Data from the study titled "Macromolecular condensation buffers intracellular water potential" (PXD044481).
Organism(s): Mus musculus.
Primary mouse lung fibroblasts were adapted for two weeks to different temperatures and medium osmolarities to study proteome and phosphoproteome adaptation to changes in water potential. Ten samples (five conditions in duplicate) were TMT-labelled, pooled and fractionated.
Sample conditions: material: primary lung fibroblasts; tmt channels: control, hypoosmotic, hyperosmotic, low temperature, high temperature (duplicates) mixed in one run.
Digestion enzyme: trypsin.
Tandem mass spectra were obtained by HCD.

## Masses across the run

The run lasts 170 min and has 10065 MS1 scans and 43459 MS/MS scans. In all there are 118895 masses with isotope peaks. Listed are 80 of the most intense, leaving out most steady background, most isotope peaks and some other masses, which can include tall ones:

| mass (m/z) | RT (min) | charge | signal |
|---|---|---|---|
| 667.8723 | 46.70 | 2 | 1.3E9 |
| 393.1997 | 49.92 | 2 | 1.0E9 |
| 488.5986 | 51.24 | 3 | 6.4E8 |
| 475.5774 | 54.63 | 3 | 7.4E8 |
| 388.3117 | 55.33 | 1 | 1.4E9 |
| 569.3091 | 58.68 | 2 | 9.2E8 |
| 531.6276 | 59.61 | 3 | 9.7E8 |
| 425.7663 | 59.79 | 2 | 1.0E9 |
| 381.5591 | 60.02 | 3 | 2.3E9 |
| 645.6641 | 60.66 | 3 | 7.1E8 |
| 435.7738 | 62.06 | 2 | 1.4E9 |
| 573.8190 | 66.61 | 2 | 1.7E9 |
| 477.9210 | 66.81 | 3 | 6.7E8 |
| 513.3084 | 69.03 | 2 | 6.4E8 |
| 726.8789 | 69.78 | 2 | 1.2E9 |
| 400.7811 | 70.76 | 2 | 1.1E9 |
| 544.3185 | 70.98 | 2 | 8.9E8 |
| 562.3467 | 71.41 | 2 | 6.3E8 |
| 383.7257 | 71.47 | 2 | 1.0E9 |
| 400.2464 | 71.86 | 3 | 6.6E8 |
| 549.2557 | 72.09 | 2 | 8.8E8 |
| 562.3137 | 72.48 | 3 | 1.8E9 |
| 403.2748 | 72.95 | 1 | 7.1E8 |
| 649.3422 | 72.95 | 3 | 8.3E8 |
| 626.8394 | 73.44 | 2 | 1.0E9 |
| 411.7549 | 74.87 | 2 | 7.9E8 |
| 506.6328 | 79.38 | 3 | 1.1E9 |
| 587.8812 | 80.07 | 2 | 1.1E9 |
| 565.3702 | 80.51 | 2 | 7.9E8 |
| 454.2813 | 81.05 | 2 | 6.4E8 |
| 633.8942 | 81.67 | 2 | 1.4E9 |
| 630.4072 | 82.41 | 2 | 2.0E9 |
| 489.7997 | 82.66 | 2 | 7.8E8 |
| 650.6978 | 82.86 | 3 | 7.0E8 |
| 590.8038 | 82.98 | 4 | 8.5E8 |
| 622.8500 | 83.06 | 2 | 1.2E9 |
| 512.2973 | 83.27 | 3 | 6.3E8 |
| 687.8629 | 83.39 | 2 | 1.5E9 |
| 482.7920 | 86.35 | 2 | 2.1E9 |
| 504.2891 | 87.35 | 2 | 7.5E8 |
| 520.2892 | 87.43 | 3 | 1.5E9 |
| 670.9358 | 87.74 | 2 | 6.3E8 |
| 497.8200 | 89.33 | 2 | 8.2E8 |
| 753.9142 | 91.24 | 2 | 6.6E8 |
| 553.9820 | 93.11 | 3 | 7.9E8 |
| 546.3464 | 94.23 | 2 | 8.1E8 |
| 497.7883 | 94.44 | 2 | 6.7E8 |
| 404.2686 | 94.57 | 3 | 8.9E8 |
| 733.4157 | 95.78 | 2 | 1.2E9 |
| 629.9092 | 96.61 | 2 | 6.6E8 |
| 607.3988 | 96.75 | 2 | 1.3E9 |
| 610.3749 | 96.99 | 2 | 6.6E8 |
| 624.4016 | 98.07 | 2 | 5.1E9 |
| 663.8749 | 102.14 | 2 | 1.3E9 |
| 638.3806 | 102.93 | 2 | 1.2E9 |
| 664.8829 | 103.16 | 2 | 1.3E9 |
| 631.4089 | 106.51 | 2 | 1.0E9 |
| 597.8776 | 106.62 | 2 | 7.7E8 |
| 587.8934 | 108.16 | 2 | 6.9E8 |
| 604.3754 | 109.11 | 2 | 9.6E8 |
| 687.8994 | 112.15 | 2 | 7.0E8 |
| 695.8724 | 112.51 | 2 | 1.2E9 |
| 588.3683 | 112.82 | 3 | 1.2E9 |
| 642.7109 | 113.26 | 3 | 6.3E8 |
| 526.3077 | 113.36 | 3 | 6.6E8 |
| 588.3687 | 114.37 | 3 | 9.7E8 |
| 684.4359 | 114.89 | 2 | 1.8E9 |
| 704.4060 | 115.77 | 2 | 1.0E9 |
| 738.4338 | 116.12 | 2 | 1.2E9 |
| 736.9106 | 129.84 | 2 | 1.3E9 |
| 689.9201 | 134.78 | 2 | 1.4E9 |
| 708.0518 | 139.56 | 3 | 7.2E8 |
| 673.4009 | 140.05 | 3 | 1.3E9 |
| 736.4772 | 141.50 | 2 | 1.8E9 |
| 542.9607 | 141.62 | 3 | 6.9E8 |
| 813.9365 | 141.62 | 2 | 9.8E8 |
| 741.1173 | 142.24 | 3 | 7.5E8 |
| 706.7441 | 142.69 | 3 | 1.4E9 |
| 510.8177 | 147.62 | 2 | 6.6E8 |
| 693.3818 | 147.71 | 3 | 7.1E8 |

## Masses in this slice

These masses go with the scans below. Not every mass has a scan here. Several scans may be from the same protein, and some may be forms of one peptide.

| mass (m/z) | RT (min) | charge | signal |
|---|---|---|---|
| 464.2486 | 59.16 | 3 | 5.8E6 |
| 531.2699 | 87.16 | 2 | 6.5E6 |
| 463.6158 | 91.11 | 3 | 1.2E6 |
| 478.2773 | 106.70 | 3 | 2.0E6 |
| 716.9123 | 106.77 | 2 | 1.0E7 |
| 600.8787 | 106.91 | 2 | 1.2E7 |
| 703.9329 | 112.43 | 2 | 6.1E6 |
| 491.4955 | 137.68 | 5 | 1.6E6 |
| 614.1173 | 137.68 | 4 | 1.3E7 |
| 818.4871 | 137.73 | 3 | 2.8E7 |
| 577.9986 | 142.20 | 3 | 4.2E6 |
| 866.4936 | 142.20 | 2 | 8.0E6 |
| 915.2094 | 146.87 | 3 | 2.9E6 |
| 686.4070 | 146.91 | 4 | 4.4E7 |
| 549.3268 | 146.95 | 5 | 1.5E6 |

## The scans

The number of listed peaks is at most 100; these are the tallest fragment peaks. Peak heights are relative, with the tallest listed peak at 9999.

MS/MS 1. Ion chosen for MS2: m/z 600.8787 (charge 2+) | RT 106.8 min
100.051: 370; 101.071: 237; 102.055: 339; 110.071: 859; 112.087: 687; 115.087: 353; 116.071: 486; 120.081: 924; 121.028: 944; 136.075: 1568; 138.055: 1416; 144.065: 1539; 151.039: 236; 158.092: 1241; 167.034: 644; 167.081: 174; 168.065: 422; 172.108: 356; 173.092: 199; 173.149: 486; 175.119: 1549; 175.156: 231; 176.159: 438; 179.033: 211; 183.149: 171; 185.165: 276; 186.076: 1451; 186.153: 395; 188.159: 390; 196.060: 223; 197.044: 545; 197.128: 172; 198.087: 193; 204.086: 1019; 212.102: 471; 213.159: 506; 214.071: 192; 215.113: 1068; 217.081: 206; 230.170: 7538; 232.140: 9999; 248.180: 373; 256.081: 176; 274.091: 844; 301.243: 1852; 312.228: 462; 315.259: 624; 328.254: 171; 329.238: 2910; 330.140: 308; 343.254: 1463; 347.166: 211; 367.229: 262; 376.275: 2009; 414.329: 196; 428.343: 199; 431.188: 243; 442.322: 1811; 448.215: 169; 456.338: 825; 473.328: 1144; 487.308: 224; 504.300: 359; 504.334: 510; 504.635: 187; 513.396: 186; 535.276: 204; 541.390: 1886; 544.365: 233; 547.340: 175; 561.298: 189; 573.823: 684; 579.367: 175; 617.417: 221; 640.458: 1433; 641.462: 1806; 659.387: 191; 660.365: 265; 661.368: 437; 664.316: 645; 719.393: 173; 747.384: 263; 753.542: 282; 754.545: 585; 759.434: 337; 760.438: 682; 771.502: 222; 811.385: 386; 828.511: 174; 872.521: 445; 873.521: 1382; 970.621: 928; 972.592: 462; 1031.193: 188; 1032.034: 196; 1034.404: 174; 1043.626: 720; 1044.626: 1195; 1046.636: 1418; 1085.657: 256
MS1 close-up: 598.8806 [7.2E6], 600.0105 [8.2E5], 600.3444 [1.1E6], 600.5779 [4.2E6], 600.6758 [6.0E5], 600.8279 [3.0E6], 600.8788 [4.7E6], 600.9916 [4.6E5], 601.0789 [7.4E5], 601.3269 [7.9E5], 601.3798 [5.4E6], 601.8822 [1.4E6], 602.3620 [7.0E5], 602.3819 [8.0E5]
Identified fragments: y(1) +R 175.119, y(2) +G 232.140, y(3) +D 347.166, y(4) +T 448.215, y(5) +I 561.298, y(6) +V 660.365, y(7) +V 759.434, y(8) +I 872.521, b(1) +(tmt)-V 329.238, b(2) +I 442.322, b(3) +V 541.390, b(4) +V 640.458, b(5) +I 753.542, y(1)-NH3 158.092, y(2)-NH3 215.113, y(3)-NH3 330.140, y(4)-NH3 431.188, a(1) 301.243, a(2) 414.329, a(3) 513.396, int(IVV) 312.228, imm(R-NH3) 112.087, cleaved tag 230.170
ID: (tmt)-VIVVITDGR - 99%
Source protein: Collagen alpha-1(XIV) chain (Col14a1, Q80X19)

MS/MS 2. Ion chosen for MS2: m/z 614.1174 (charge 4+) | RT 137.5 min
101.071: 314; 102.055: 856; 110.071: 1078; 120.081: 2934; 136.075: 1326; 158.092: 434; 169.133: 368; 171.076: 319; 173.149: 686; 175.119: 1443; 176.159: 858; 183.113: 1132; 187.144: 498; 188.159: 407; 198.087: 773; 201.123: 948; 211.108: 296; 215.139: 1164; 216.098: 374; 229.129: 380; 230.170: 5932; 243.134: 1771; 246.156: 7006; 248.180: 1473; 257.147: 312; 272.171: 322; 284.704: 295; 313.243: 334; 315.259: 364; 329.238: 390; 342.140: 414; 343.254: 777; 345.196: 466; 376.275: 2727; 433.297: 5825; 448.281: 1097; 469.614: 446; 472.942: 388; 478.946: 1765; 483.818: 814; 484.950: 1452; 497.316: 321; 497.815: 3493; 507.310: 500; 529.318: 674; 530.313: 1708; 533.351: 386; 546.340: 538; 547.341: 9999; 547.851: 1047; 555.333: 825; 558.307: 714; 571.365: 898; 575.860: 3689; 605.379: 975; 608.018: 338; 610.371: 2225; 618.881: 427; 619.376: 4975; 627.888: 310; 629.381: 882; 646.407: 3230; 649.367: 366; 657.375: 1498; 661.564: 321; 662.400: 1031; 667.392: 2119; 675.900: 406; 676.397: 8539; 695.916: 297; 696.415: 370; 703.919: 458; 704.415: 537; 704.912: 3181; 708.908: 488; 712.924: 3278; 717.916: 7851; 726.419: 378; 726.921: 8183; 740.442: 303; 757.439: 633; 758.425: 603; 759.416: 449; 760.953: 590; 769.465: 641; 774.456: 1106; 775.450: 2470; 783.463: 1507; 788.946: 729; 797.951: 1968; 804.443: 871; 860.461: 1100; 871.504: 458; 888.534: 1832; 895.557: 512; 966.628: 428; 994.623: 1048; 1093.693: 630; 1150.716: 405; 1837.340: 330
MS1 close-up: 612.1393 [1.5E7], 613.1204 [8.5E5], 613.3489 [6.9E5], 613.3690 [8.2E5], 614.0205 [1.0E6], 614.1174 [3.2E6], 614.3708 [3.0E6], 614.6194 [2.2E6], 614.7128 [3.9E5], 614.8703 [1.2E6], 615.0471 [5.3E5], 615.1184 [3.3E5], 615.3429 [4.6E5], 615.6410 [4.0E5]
Identified fragments: y(1) +K(tmt) 376.275, y(2) +G 433.297, y(3) +N 547.341, y(4) +V 646.407, y(5) +E 775.450, y(6) +I 888.534, b(1) +(tmt)-D 345.196, b(6) 895.557, b(6)²⁺ 448.281, b(7) +V 994.623, b(7)²⁺ 497.815, b(8) +V 1093.693, b(9) +G 1150.716, b(9)²⁺ 575.860, b(10)²⁺ +S 619.376, b(11)²⁺ +N 676.397, b(12)²⁺ +T 726.921, b(13)²⁺ +I 783.463, y(3)-NH3 530.313, y(4)-NH3 629.381, y(5)-H2O 757.439, y(5)-NH3 758.425, y(6)-NH3 871.504, b(10)-H2O²⁺ 610.371, b(11)-H2O²⁺ 667.392, b(12)-H2O²⁺ 717.916, b(13)-H2O²⁺ 774.456, a(7) 966.628, int(TI-CO) 187.144, int(NT-H2O) 198.087, int(TI) 215.139, int(NT) 216.098, int(IE) 243.134, imm(E) 102.055, cleaved tag 230.170
ID: (tmt)-DRLPLAVVGSNTIIEVNGK(tmt) - 99%
Source protein: Septin-7 (Septin7, O55131)

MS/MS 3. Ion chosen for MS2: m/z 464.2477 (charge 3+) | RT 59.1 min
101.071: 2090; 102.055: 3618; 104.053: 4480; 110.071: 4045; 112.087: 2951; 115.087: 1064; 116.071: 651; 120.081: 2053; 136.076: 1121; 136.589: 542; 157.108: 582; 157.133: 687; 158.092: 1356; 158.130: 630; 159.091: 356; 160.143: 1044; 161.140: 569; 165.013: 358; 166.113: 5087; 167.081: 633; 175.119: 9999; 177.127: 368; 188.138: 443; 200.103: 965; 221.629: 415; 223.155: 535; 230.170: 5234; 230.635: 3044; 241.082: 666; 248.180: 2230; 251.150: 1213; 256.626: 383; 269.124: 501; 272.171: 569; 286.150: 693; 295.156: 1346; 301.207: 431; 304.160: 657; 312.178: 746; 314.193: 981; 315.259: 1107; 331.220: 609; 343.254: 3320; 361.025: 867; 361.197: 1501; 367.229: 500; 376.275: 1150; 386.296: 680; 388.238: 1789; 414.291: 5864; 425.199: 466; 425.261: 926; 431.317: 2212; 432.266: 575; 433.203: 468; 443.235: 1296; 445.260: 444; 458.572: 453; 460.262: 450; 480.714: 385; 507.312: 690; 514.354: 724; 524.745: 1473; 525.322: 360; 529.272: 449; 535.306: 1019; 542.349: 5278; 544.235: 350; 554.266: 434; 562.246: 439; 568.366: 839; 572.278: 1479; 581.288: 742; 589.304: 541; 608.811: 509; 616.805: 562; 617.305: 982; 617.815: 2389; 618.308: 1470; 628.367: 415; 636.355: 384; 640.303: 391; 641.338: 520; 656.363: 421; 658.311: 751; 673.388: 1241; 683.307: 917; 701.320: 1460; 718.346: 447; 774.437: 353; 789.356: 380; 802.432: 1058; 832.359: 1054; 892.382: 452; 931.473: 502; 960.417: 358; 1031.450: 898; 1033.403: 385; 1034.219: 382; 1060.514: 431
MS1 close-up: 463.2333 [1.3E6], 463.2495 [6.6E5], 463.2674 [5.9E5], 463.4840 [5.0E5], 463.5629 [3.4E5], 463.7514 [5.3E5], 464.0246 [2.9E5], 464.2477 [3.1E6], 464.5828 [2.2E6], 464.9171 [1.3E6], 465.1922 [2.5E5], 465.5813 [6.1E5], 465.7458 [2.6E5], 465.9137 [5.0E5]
Identified fragments: y(1) +R 175.119, y(2) +R 331.220, y(2)²⁺ 166.113, y(3) +E 460.262, y(3)²⁺ 230.635, y(4) +E 589.304, y(4)²⁺ 295.156, y(5) +E 718.346, y(6)²⁺ +M 425.199, y(8)²⁺ +AQ 524.745, b(1) +(tmt)-L 343.254, b(2) +A 414.291, b(3) +Q 542.349, b(4) +M 673.388, b(5) +E 802.432, b(6) +E 931.473, b(7) +E 1060.514, b(8)²⁺ +R 608.811, y(1)-H2O 157.108, y(1)-NH3 158.092, y(2)-NH3 314.193, y(3)-NH3 443.235, y(3)-H2O²⁺ 221.629, y(4)-NH3 572.278, y(4)-H2O²⁺ 286.150, y(5)-NH3 701.320, y(6)-NH3 832.359, y(7)-NH3 960.417, y(7)-NH3²⁺ 480.714, y(8)-NH3 1031.450, b(3)-NH3 525.322, b(4)-NH3 656.363, a(1) 315.259, a(2) 386.296, a(3) 514.354, a(5) 774.437, p-NH3³⁺ 458.572, int(AQ) 200.103, int(EEER) 544.235, imm(Q) 101.071, imm(E) 102.055, imm(M) 104.053, imm(R-NH3) 112.087, cleaved tag 230.170
ID: (tmt)-LAQMEEERR - 99%
Source protein: Septin-7 (Septin7, O55131)

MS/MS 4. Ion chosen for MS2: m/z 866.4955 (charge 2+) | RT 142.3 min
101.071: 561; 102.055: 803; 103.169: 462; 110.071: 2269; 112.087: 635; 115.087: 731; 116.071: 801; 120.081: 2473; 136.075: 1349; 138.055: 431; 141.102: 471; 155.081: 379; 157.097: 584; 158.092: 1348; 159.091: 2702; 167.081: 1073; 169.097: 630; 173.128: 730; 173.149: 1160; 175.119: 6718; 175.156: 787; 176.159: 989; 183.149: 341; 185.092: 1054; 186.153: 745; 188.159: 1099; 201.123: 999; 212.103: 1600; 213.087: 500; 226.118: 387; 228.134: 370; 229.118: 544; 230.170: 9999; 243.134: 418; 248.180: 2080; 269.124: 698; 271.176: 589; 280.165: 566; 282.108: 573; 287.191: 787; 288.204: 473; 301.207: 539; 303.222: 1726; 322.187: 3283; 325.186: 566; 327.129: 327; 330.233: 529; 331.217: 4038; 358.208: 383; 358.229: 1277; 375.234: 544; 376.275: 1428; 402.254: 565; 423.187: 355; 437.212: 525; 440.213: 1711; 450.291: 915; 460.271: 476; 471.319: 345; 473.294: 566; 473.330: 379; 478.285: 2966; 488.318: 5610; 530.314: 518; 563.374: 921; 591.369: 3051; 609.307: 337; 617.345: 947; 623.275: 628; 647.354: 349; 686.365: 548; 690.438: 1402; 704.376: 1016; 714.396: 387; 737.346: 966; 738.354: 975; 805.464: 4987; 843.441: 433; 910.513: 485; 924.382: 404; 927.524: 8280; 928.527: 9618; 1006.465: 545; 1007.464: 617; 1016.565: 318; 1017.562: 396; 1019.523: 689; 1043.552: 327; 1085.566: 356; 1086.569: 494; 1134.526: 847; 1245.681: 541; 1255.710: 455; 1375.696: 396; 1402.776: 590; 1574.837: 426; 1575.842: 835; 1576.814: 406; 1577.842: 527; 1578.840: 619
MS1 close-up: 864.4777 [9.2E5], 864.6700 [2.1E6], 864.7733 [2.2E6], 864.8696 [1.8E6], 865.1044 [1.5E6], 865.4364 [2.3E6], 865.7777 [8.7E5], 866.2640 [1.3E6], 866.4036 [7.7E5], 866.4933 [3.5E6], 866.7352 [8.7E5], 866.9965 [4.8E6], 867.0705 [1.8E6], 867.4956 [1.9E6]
Identified fragments: y(1) +R 175.119, y(2) +I 288.204, y(3) +S 375.234, y(4) +L 488.318, y(8) 927.524, b(1) +(tmt)-T 331.217, b(2) +F 478.285, b(3) +L 591.369, b(4) +V 690.438, b(5) +D 805.464, b(7) +PN 1016.565, y(1)-NH3 158.092, y(2)-NH3 271.176, y(3)-NH3 358.208, b(2)-H2O 460.271, a(1) 303.222, a(2) 450.291, a(3) 563.374, int(PNL) 325.186, int(DPN) 327.129, int(DPNL) 440.213, imm(R-NH3) 112.087, imm(F) 120.081, cleaved tag 230.170, y(8)+i 928.527, b(7)+i 1017.562
ID: (tmt)-TFLVDPNLDLSIR - 99%
Source protein: Gamma-tubulin complex component 2 (Tubgcp2, Q921G8)

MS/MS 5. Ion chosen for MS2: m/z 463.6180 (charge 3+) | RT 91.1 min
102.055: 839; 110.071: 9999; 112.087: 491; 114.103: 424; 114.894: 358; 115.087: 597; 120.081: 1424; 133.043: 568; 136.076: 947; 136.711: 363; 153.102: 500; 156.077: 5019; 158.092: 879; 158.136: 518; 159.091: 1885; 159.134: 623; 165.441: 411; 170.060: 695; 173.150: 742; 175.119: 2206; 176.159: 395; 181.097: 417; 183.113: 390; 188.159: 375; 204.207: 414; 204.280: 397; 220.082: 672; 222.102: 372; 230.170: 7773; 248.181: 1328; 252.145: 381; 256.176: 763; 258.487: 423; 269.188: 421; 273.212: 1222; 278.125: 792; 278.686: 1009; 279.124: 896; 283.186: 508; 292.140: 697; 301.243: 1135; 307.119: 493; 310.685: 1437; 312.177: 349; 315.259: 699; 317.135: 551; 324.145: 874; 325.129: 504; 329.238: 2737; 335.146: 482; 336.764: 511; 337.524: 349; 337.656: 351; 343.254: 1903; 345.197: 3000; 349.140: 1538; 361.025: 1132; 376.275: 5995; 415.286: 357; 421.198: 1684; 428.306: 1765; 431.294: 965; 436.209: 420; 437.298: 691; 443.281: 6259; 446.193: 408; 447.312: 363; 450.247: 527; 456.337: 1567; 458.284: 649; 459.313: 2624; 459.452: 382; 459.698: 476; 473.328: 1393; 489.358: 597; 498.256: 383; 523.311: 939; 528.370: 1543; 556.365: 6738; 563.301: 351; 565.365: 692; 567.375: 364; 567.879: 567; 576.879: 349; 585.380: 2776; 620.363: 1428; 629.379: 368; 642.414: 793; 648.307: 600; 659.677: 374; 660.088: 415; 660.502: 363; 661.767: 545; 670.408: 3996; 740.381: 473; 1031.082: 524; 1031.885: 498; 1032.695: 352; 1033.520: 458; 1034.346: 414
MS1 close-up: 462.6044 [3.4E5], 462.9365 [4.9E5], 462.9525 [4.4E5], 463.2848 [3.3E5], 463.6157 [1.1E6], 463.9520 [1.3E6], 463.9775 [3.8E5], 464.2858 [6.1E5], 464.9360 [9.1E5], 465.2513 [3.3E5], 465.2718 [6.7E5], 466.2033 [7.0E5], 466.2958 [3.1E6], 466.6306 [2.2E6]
Identified fragments: y(1) +K(tmt) 376.275, y(2) +M(ox) 523.311, y(3) +P 620.363, y(3)²⁺ 310.685, b(1) +(tmt)-V 329.238, b(2) +N 443.281, b(3) +I 556.365, b(4) +N 670.408, y(2)-CH4SO 459.313, y(3)-CH4SO²⁺ 278.686, a(1) 301.243, a(2) 415.286, a(3) 528.370, a(4) 642.414, cleaved tag 230.170
ID: (tmt)-VNINVPM(ox)K(tmt) - 90%
Source protein: Cullin-1 (Cul1, Q9WTX6)

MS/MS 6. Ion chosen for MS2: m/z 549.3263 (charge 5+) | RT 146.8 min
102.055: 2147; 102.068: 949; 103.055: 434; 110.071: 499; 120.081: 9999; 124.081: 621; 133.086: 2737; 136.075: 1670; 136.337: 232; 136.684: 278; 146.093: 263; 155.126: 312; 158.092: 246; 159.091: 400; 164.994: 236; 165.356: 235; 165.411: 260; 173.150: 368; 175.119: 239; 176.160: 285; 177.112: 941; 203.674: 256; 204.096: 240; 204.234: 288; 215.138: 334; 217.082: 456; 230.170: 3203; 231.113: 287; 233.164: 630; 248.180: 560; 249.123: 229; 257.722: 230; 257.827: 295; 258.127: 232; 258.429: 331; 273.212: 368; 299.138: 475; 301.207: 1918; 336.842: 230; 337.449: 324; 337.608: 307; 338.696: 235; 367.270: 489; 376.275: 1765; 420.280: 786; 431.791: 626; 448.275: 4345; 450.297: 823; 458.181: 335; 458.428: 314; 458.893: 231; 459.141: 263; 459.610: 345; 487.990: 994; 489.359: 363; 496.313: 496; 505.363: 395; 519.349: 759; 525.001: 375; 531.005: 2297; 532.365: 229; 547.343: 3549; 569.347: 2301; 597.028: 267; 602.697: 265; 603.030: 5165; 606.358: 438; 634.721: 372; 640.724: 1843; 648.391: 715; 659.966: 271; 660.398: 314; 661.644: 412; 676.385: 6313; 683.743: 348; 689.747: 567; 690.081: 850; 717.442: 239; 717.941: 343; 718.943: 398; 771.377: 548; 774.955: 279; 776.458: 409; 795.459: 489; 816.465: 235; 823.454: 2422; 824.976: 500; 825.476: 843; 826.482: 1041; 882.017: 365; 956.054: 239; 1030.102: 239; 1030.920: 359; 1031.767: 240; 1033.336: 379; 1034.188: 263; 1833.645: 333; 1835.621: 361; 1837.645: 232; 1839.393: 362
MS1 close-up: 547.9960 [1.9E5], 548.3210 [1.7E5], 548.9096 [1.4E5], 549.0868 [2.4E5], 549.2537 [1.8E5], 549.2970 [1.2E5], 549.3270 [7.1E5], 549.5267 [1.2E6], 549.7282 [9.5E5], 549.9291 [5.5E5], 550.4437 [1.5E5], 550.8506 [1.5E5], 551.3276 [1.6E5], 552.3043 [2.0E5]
Identified fragments: y(1) +K(tmt) 376.275, y(2)²⁺ +K(tmt) 367.270, y(3)²⁺ +E 431.791, y(4)²⁺ +E 496.313, y(5)³⁺ +K(tmt) 450.297, y(6)³⁺ +I 487.990, y(7)³⁺ +E 531.005, y(8)³⁺ +D 569.347, y(9)³⁺ +T 603.030, y(10)³⁺ +L 640.724, y(11)³⁺ +F 689.747, b(1) +(tmt)-A 301.207, b(2) +F 448.275, b(3) +V 547.343, b(4) +E 676.385, b(5) +F 823.454, a(1) 273.212, a(2) 420.280, a(3) 519.349, a(4) 648.391, a(5) 795.459, int(LT) 215.138, int(TD) 217.082, imm(E) 102.055, imm(F) 120.081, cleaved tag 230.170, y(11)³⁺+i 690.081
ID: (tmt)-AFVEFLTDEIK(tmt)EEK(tmt)K(tmt) - 99%
Source protein: Complement component 1 Q subcomponent-binding protein, mitochondrial (C1qbp, O35658)

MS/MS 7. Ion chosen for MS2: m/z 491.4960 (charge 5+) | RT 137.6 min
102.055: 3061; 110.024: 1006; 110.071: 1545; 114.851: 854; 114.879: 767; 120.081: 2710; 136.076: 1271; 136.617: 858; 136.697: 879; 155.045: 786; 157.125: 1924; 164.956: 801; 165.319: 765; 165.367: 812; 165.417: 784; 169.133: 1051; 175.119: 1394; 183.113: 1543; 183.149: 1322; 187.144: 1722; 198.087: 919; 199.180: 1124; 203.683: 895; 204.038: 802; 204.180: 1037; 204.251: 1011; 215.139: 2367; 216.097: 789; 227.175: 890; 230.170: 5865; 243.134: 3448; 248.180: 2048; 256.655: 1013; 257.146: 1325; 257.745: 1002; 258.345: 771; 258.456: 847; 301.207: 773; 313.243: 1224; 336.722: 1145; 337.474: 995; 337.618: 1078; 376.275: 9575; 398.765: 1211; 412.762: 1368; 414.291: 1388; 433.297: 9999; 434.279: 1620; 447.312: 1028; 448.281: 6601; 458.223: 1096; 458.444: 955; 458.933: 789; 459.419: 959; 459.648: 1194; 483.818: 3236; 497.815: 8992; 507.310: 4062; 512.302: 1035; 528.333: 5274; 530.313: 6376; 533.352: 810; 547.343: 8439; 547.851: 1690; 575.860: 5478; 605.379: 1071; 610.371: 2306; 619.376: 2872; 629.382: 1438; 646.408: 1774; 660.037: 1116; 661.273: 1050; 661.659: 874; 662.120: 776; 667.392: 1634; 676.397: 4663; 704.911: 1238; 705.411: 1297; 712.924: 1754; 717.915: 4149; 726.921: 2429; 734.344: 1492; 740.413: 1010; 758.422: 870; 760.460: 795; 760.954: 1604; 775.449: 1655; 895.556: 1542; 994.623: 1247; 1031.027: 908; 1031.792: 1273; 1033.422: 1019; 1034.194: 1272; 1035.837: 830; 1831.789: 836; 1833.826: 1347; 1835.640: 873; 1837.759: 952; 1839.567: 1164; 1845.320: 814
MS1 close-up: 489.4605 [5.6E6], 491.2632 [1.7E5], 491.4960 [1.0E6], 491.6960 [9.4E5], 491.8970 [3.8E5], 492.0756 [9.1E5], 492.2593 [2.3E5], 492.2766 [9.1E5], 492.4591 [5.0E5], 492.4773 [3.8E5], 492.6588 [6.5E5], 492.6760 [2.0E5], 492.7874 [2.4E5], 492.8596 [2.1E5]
Same neutral mass as scan 2, at another charge and at about the same time. Recurring here: scan 2's b(10)²⁺, b(11)²⁺, b(12)²⁺, y(1), y(2), y(3), y(4) and y(5).
Identified fragments: y(1) +K(tmt) 376.275, y(2) +G 433.297, y(3) +N 547.343, y(4) +V 646.408, y(5) +E 775.449, b(5)²⁺ 412.762, b(6) +A 895.556, b(6)²⁺ 448.281, b(7) +V 994.623, b(7)²⁺ 497.815, b(9)²⁺ +VG 575.860, b(10)²⁺ +S 619.376, b(11)²⁺ +N 676.397, b(12)²⁺ +T 726.921, y(3)-NH3 530.313, y(4)-NH3 629.382, y(5)-NH3 758.422, b(10)-H2O²⁺ 610.371, b(11)-H2O²⁺ 667.392, b(12)-H2O²⁺ 717.915, int(TI-CO) 187.144, int(NT-H2O) 198.087, int(II-CO) 199.180, int(TI) 215.139, int(NT) 216.097, int(II) 227.175, int(IE) 243.134, imm(E) 102.055, cleaved tag 230.170
ID: (tmt)-DRLPLAVVGSNTIIEVNGK(tmt) - 99%
Source protein: Septin-7 (Septin7, O55131)

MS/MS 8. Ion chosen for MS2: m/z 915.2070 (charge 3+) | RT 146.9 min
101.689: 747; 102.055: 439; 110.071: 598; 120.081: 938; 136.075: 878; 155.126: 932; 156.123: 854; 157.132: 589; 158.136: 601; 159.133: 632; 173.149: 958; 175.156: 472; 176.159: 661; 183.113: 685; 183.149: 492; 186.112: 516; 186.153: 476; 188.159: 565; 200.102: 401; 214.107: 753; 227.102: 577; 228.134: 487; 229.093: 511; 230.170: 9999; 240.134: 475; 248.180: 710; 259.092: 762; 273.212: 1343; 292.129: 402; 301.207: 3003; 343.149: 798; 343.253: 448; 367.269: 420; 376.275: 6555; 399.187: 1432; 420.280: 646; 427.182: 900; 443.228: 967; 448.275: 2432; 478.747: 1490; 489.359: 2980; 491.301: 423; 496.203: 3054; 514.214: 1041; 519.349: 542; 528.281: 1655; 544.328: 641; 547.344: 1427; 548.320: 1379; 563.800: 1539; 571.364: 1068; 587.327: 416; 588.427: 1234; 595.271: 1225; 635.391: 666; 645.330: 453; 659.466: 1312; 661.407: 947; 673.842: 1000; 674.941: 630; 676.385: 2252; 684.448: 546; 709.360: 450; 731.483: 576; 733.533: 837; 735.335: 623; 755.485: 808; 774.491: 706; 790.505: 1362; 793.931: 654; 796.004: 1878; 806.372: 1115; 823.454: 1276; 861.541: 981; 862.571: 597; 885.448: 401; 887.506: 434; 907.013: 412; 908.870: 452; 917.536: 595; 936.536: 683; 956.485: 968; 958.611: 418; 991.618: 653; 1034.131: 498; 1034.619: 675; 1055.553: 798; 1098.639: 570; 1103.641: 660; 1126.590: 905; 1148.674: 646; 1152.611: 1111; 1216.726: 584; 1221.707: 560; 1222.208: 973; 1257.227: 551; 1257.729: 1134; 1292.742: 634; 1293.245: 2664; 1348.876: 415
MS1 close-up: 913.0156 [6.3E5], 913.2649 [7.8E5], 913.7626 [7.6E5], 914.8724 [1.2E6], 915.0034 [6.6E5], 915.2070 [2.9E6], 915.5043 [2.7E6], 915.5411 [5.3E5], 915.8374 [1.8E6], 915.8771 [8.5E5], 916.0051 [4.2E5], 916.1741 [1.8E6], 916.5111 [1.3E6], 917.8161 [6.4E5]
Identified fragments: y(1) +K(tmt) 376.275, y(2) +K(tmt) 733.533, y(2)²⁺ 367.269, y(3) +E 862.571, y(4) +E 991.618, y(5) +K(tmt) 1348.876, y(5)²⁺ 674.941, y(6)²⁺ +I 731.483, y(7)²⁺ +E 796.004, y(12)²⁺ 1098.639, y(14)²⁺ +FV 1221.707, b(1) +(tmt)-A 301.207, b(2) +F 448.275, b(3) +V 547.344, b(4) +E 676.385, b(5) +F 823.454, b(6) +L 936.536, b(8) +TD 1152.611, a(1) 273.212, a(2) 420.280, a(3) 519.349, p-H2O³⁺ 908.870, imm(E) 102.055, imm(F) 120.081, cleaved tag 230.170, y(14)²⁺+i 1222.208
ID: (tmt)-AFVEFLTDEIK(tmt)EEK(tmt)K(tmt) via the M+1 peak - 99%
Source protein: Complement component 1 Q subcomponent-binding protein, mitochondrial (C1qbp, O35658)

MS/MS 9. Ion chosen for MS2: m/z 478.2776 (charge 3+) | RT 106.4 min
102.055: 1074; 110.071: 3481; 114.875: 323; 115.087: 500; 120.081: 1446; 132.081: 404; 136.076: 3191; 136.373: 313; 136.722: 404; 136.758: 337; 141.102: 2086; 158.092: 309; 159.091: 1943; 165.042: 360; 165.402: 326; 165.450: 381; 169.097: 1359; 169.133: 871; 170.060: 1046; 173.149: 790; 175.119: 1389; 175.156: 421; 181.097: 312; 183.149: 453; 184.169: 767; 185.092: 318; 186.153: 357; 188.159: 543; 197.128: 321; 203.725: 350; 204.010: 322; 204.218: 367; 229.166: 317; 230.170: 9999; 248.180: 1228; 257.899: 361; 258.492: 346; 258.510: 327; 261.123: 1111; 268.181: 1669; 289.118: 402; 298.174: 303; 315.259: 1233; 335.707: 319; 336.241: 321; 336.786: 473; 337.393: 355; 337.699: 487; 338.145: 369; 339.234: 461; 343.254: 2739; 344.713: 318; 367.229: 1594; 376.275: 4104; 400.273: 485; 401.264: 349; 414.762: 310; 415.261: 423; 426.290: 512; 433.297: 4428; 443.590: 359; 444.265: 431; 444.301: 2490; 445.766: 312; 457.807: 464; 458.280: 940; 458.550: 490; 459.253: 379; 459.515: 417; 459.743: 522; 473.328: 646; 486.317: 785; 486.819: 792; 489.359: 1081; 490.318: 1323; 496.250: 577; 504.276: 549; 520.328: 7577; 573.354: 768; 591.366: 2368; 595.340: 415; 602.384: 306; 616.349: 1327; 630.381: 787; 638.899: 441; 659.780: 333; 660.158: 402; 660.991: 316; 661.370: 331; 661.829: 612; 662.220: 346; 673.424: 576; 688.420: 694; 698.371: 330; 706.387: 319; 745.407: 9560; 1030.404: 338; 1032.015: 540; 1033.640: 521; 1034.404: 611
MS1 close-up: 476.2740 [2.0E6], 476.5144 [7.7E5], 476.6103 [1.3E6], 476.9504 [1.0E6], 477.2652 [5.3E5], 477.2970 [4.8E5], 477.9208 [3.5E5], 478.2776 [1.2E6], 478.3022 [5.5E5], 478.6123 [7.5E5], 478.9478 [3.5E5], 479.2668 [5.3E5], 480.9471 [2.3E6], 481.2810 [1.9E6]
Identified fragments: y(1) +K(tmt) 376.275, y(2) +G 433.297, y(3) +S 520.328, y(4) +A 591.366, y(5) +P 688.420, y(5)²⁺ 344.713, b(1) +(tmt)-L 343.254, b(2) +T 444.301, b(3) +W 630.381, b(4) +D 745.407, y(4)-H2O 573.354, y(5)-H2O²⁺ 335.707, b(2)-H2O 426.290, a(1) 315.259, a(3) 602.384, imm(W) 159.091, cleaved tag 230.170
ID: (tmt)-LTWDPASGK(tmt) - 99%
Source protein: Collagen alpha-1(XIV) chain (Col14a1, Q80X19)

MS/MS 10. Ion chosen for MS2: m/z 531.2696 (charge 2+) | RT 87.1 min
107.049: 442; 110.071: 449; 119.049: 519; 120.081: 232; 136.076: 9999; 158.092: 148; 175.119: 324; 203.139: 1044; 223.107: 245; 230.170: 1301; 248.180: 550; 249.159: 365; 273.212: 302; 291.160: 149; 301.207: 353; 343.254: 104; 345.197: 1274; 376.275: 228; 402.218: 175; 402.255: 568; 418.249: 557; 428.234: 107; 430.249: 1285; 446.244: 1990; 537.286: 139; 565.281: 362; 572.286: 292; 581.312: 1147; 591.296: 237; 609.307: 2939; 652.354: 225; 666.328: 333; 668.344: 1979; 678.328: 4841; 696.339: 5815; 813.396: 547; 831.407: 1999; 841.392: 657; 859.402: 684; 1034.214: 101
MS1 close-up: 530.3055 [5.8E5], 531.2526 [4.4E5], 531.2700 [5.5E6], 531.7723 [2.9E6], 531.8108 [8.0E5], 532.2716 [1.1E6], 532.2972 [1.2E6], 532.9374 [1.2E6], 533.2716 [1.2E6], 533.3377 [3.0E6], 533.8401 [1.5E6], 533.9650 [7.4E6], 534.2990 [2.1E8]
Identified fragments: y(2) +LA 203.139, b(1) +(tmt)-D 345.197, b(2) +T 446.244, b(3) +Y 609.307, b(4) +S 696.339, b(5) +Y 859.402, b(2)-H2O 428.234, b(3)-H2O 591.296, b(4)-H2O 678.328, b(5)-H2O 841.392, a(2) 418.249, a(3) 581.312, a(4) 668.344, a(5) 831.407, imm(Y) 136.076, cleaved tag 230.170
ID: (tmt)-DTYSYLA - 95%
Source protein: Cullin-1 (Cul1, Q9WTX6)

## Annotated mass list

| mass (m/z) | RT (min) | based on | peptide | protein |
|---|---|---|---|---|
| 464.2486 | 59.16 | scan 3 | (tmt)-LAQMEEERR | Septin7 |
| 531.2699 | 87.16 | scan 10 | (tmt)-DTYSYLA | Cul1 |
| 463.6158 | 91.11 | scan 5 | (tmt)-VNINVPM(ox)K(tmt) | Cul1 |
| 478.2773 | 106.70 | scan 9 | (tmt)-LTWDPASGK(tmt) | Col14a1 |
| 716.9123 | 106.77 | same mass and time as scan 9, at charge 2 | (tmt)-LTWDPASGK(tmt) | Col14a1 |
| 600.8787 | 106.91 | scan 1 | (tmt)-VIVVITDGR | Col14a1 |
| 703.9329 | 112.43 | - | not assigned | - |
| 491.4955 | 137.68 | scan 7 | (tmt)-DRLPLAVVGSNTIIEVNGK(tmt) | Septin7 |
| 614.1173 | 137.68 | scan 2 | (tmt)-DRLPLAVVGSNTIIEVNGK(tmt) | Septin7 |
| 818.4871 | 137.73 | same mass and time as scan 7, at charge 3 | (tmt)-DRLPLAVVGSNTIIEVNGK(tmt) | Septin7 |
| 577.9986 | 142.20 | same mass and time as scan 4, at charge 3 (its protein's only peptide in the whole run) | (tmt)-TFLVDPNLDLSIR | Tubgcp2 (rests on one peptide) |
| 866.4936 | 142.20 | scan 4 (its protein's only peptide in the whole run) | (tmt)-TFLVDPNLDLSIR | Tubgcp2 (rests on one peptide) |
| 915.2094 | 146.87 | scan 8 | (tmt)-AFVEFLTDEIK(tmt)EEK(tmt)K(tmt) via the M+1 peak | C1qbp |
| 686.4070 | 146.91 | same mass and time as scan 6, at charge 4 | (tmt)-AFVEFLTDEIK(tmt)EEK(tmt)K(tmt) | C1qbp |
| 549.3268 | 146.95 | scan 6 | (tmt)-AFVEFLTDEIK(tmt)EEK(tmt)K(tmt) | C1qbp |

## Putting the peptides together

- Scans 1 and 9: 2 peptides of Collagen alpha-1(XIV) chain (Col14a1, Q80X19). These scans cover residues 554-562 and 1138-1146 of its 1797 residues.
- Scans 2, 3 and 7: 2 peptides of Septin-7 (Septin7, O55131). These scans cover residues 241-259 and 335-343 of its 436 residues.
- Scans 5 and 10: 2 peptides of Cullin-1 (Cul1, Q9WTX6). These scans cover residues 682-689 and 770-776 of its 776 residues.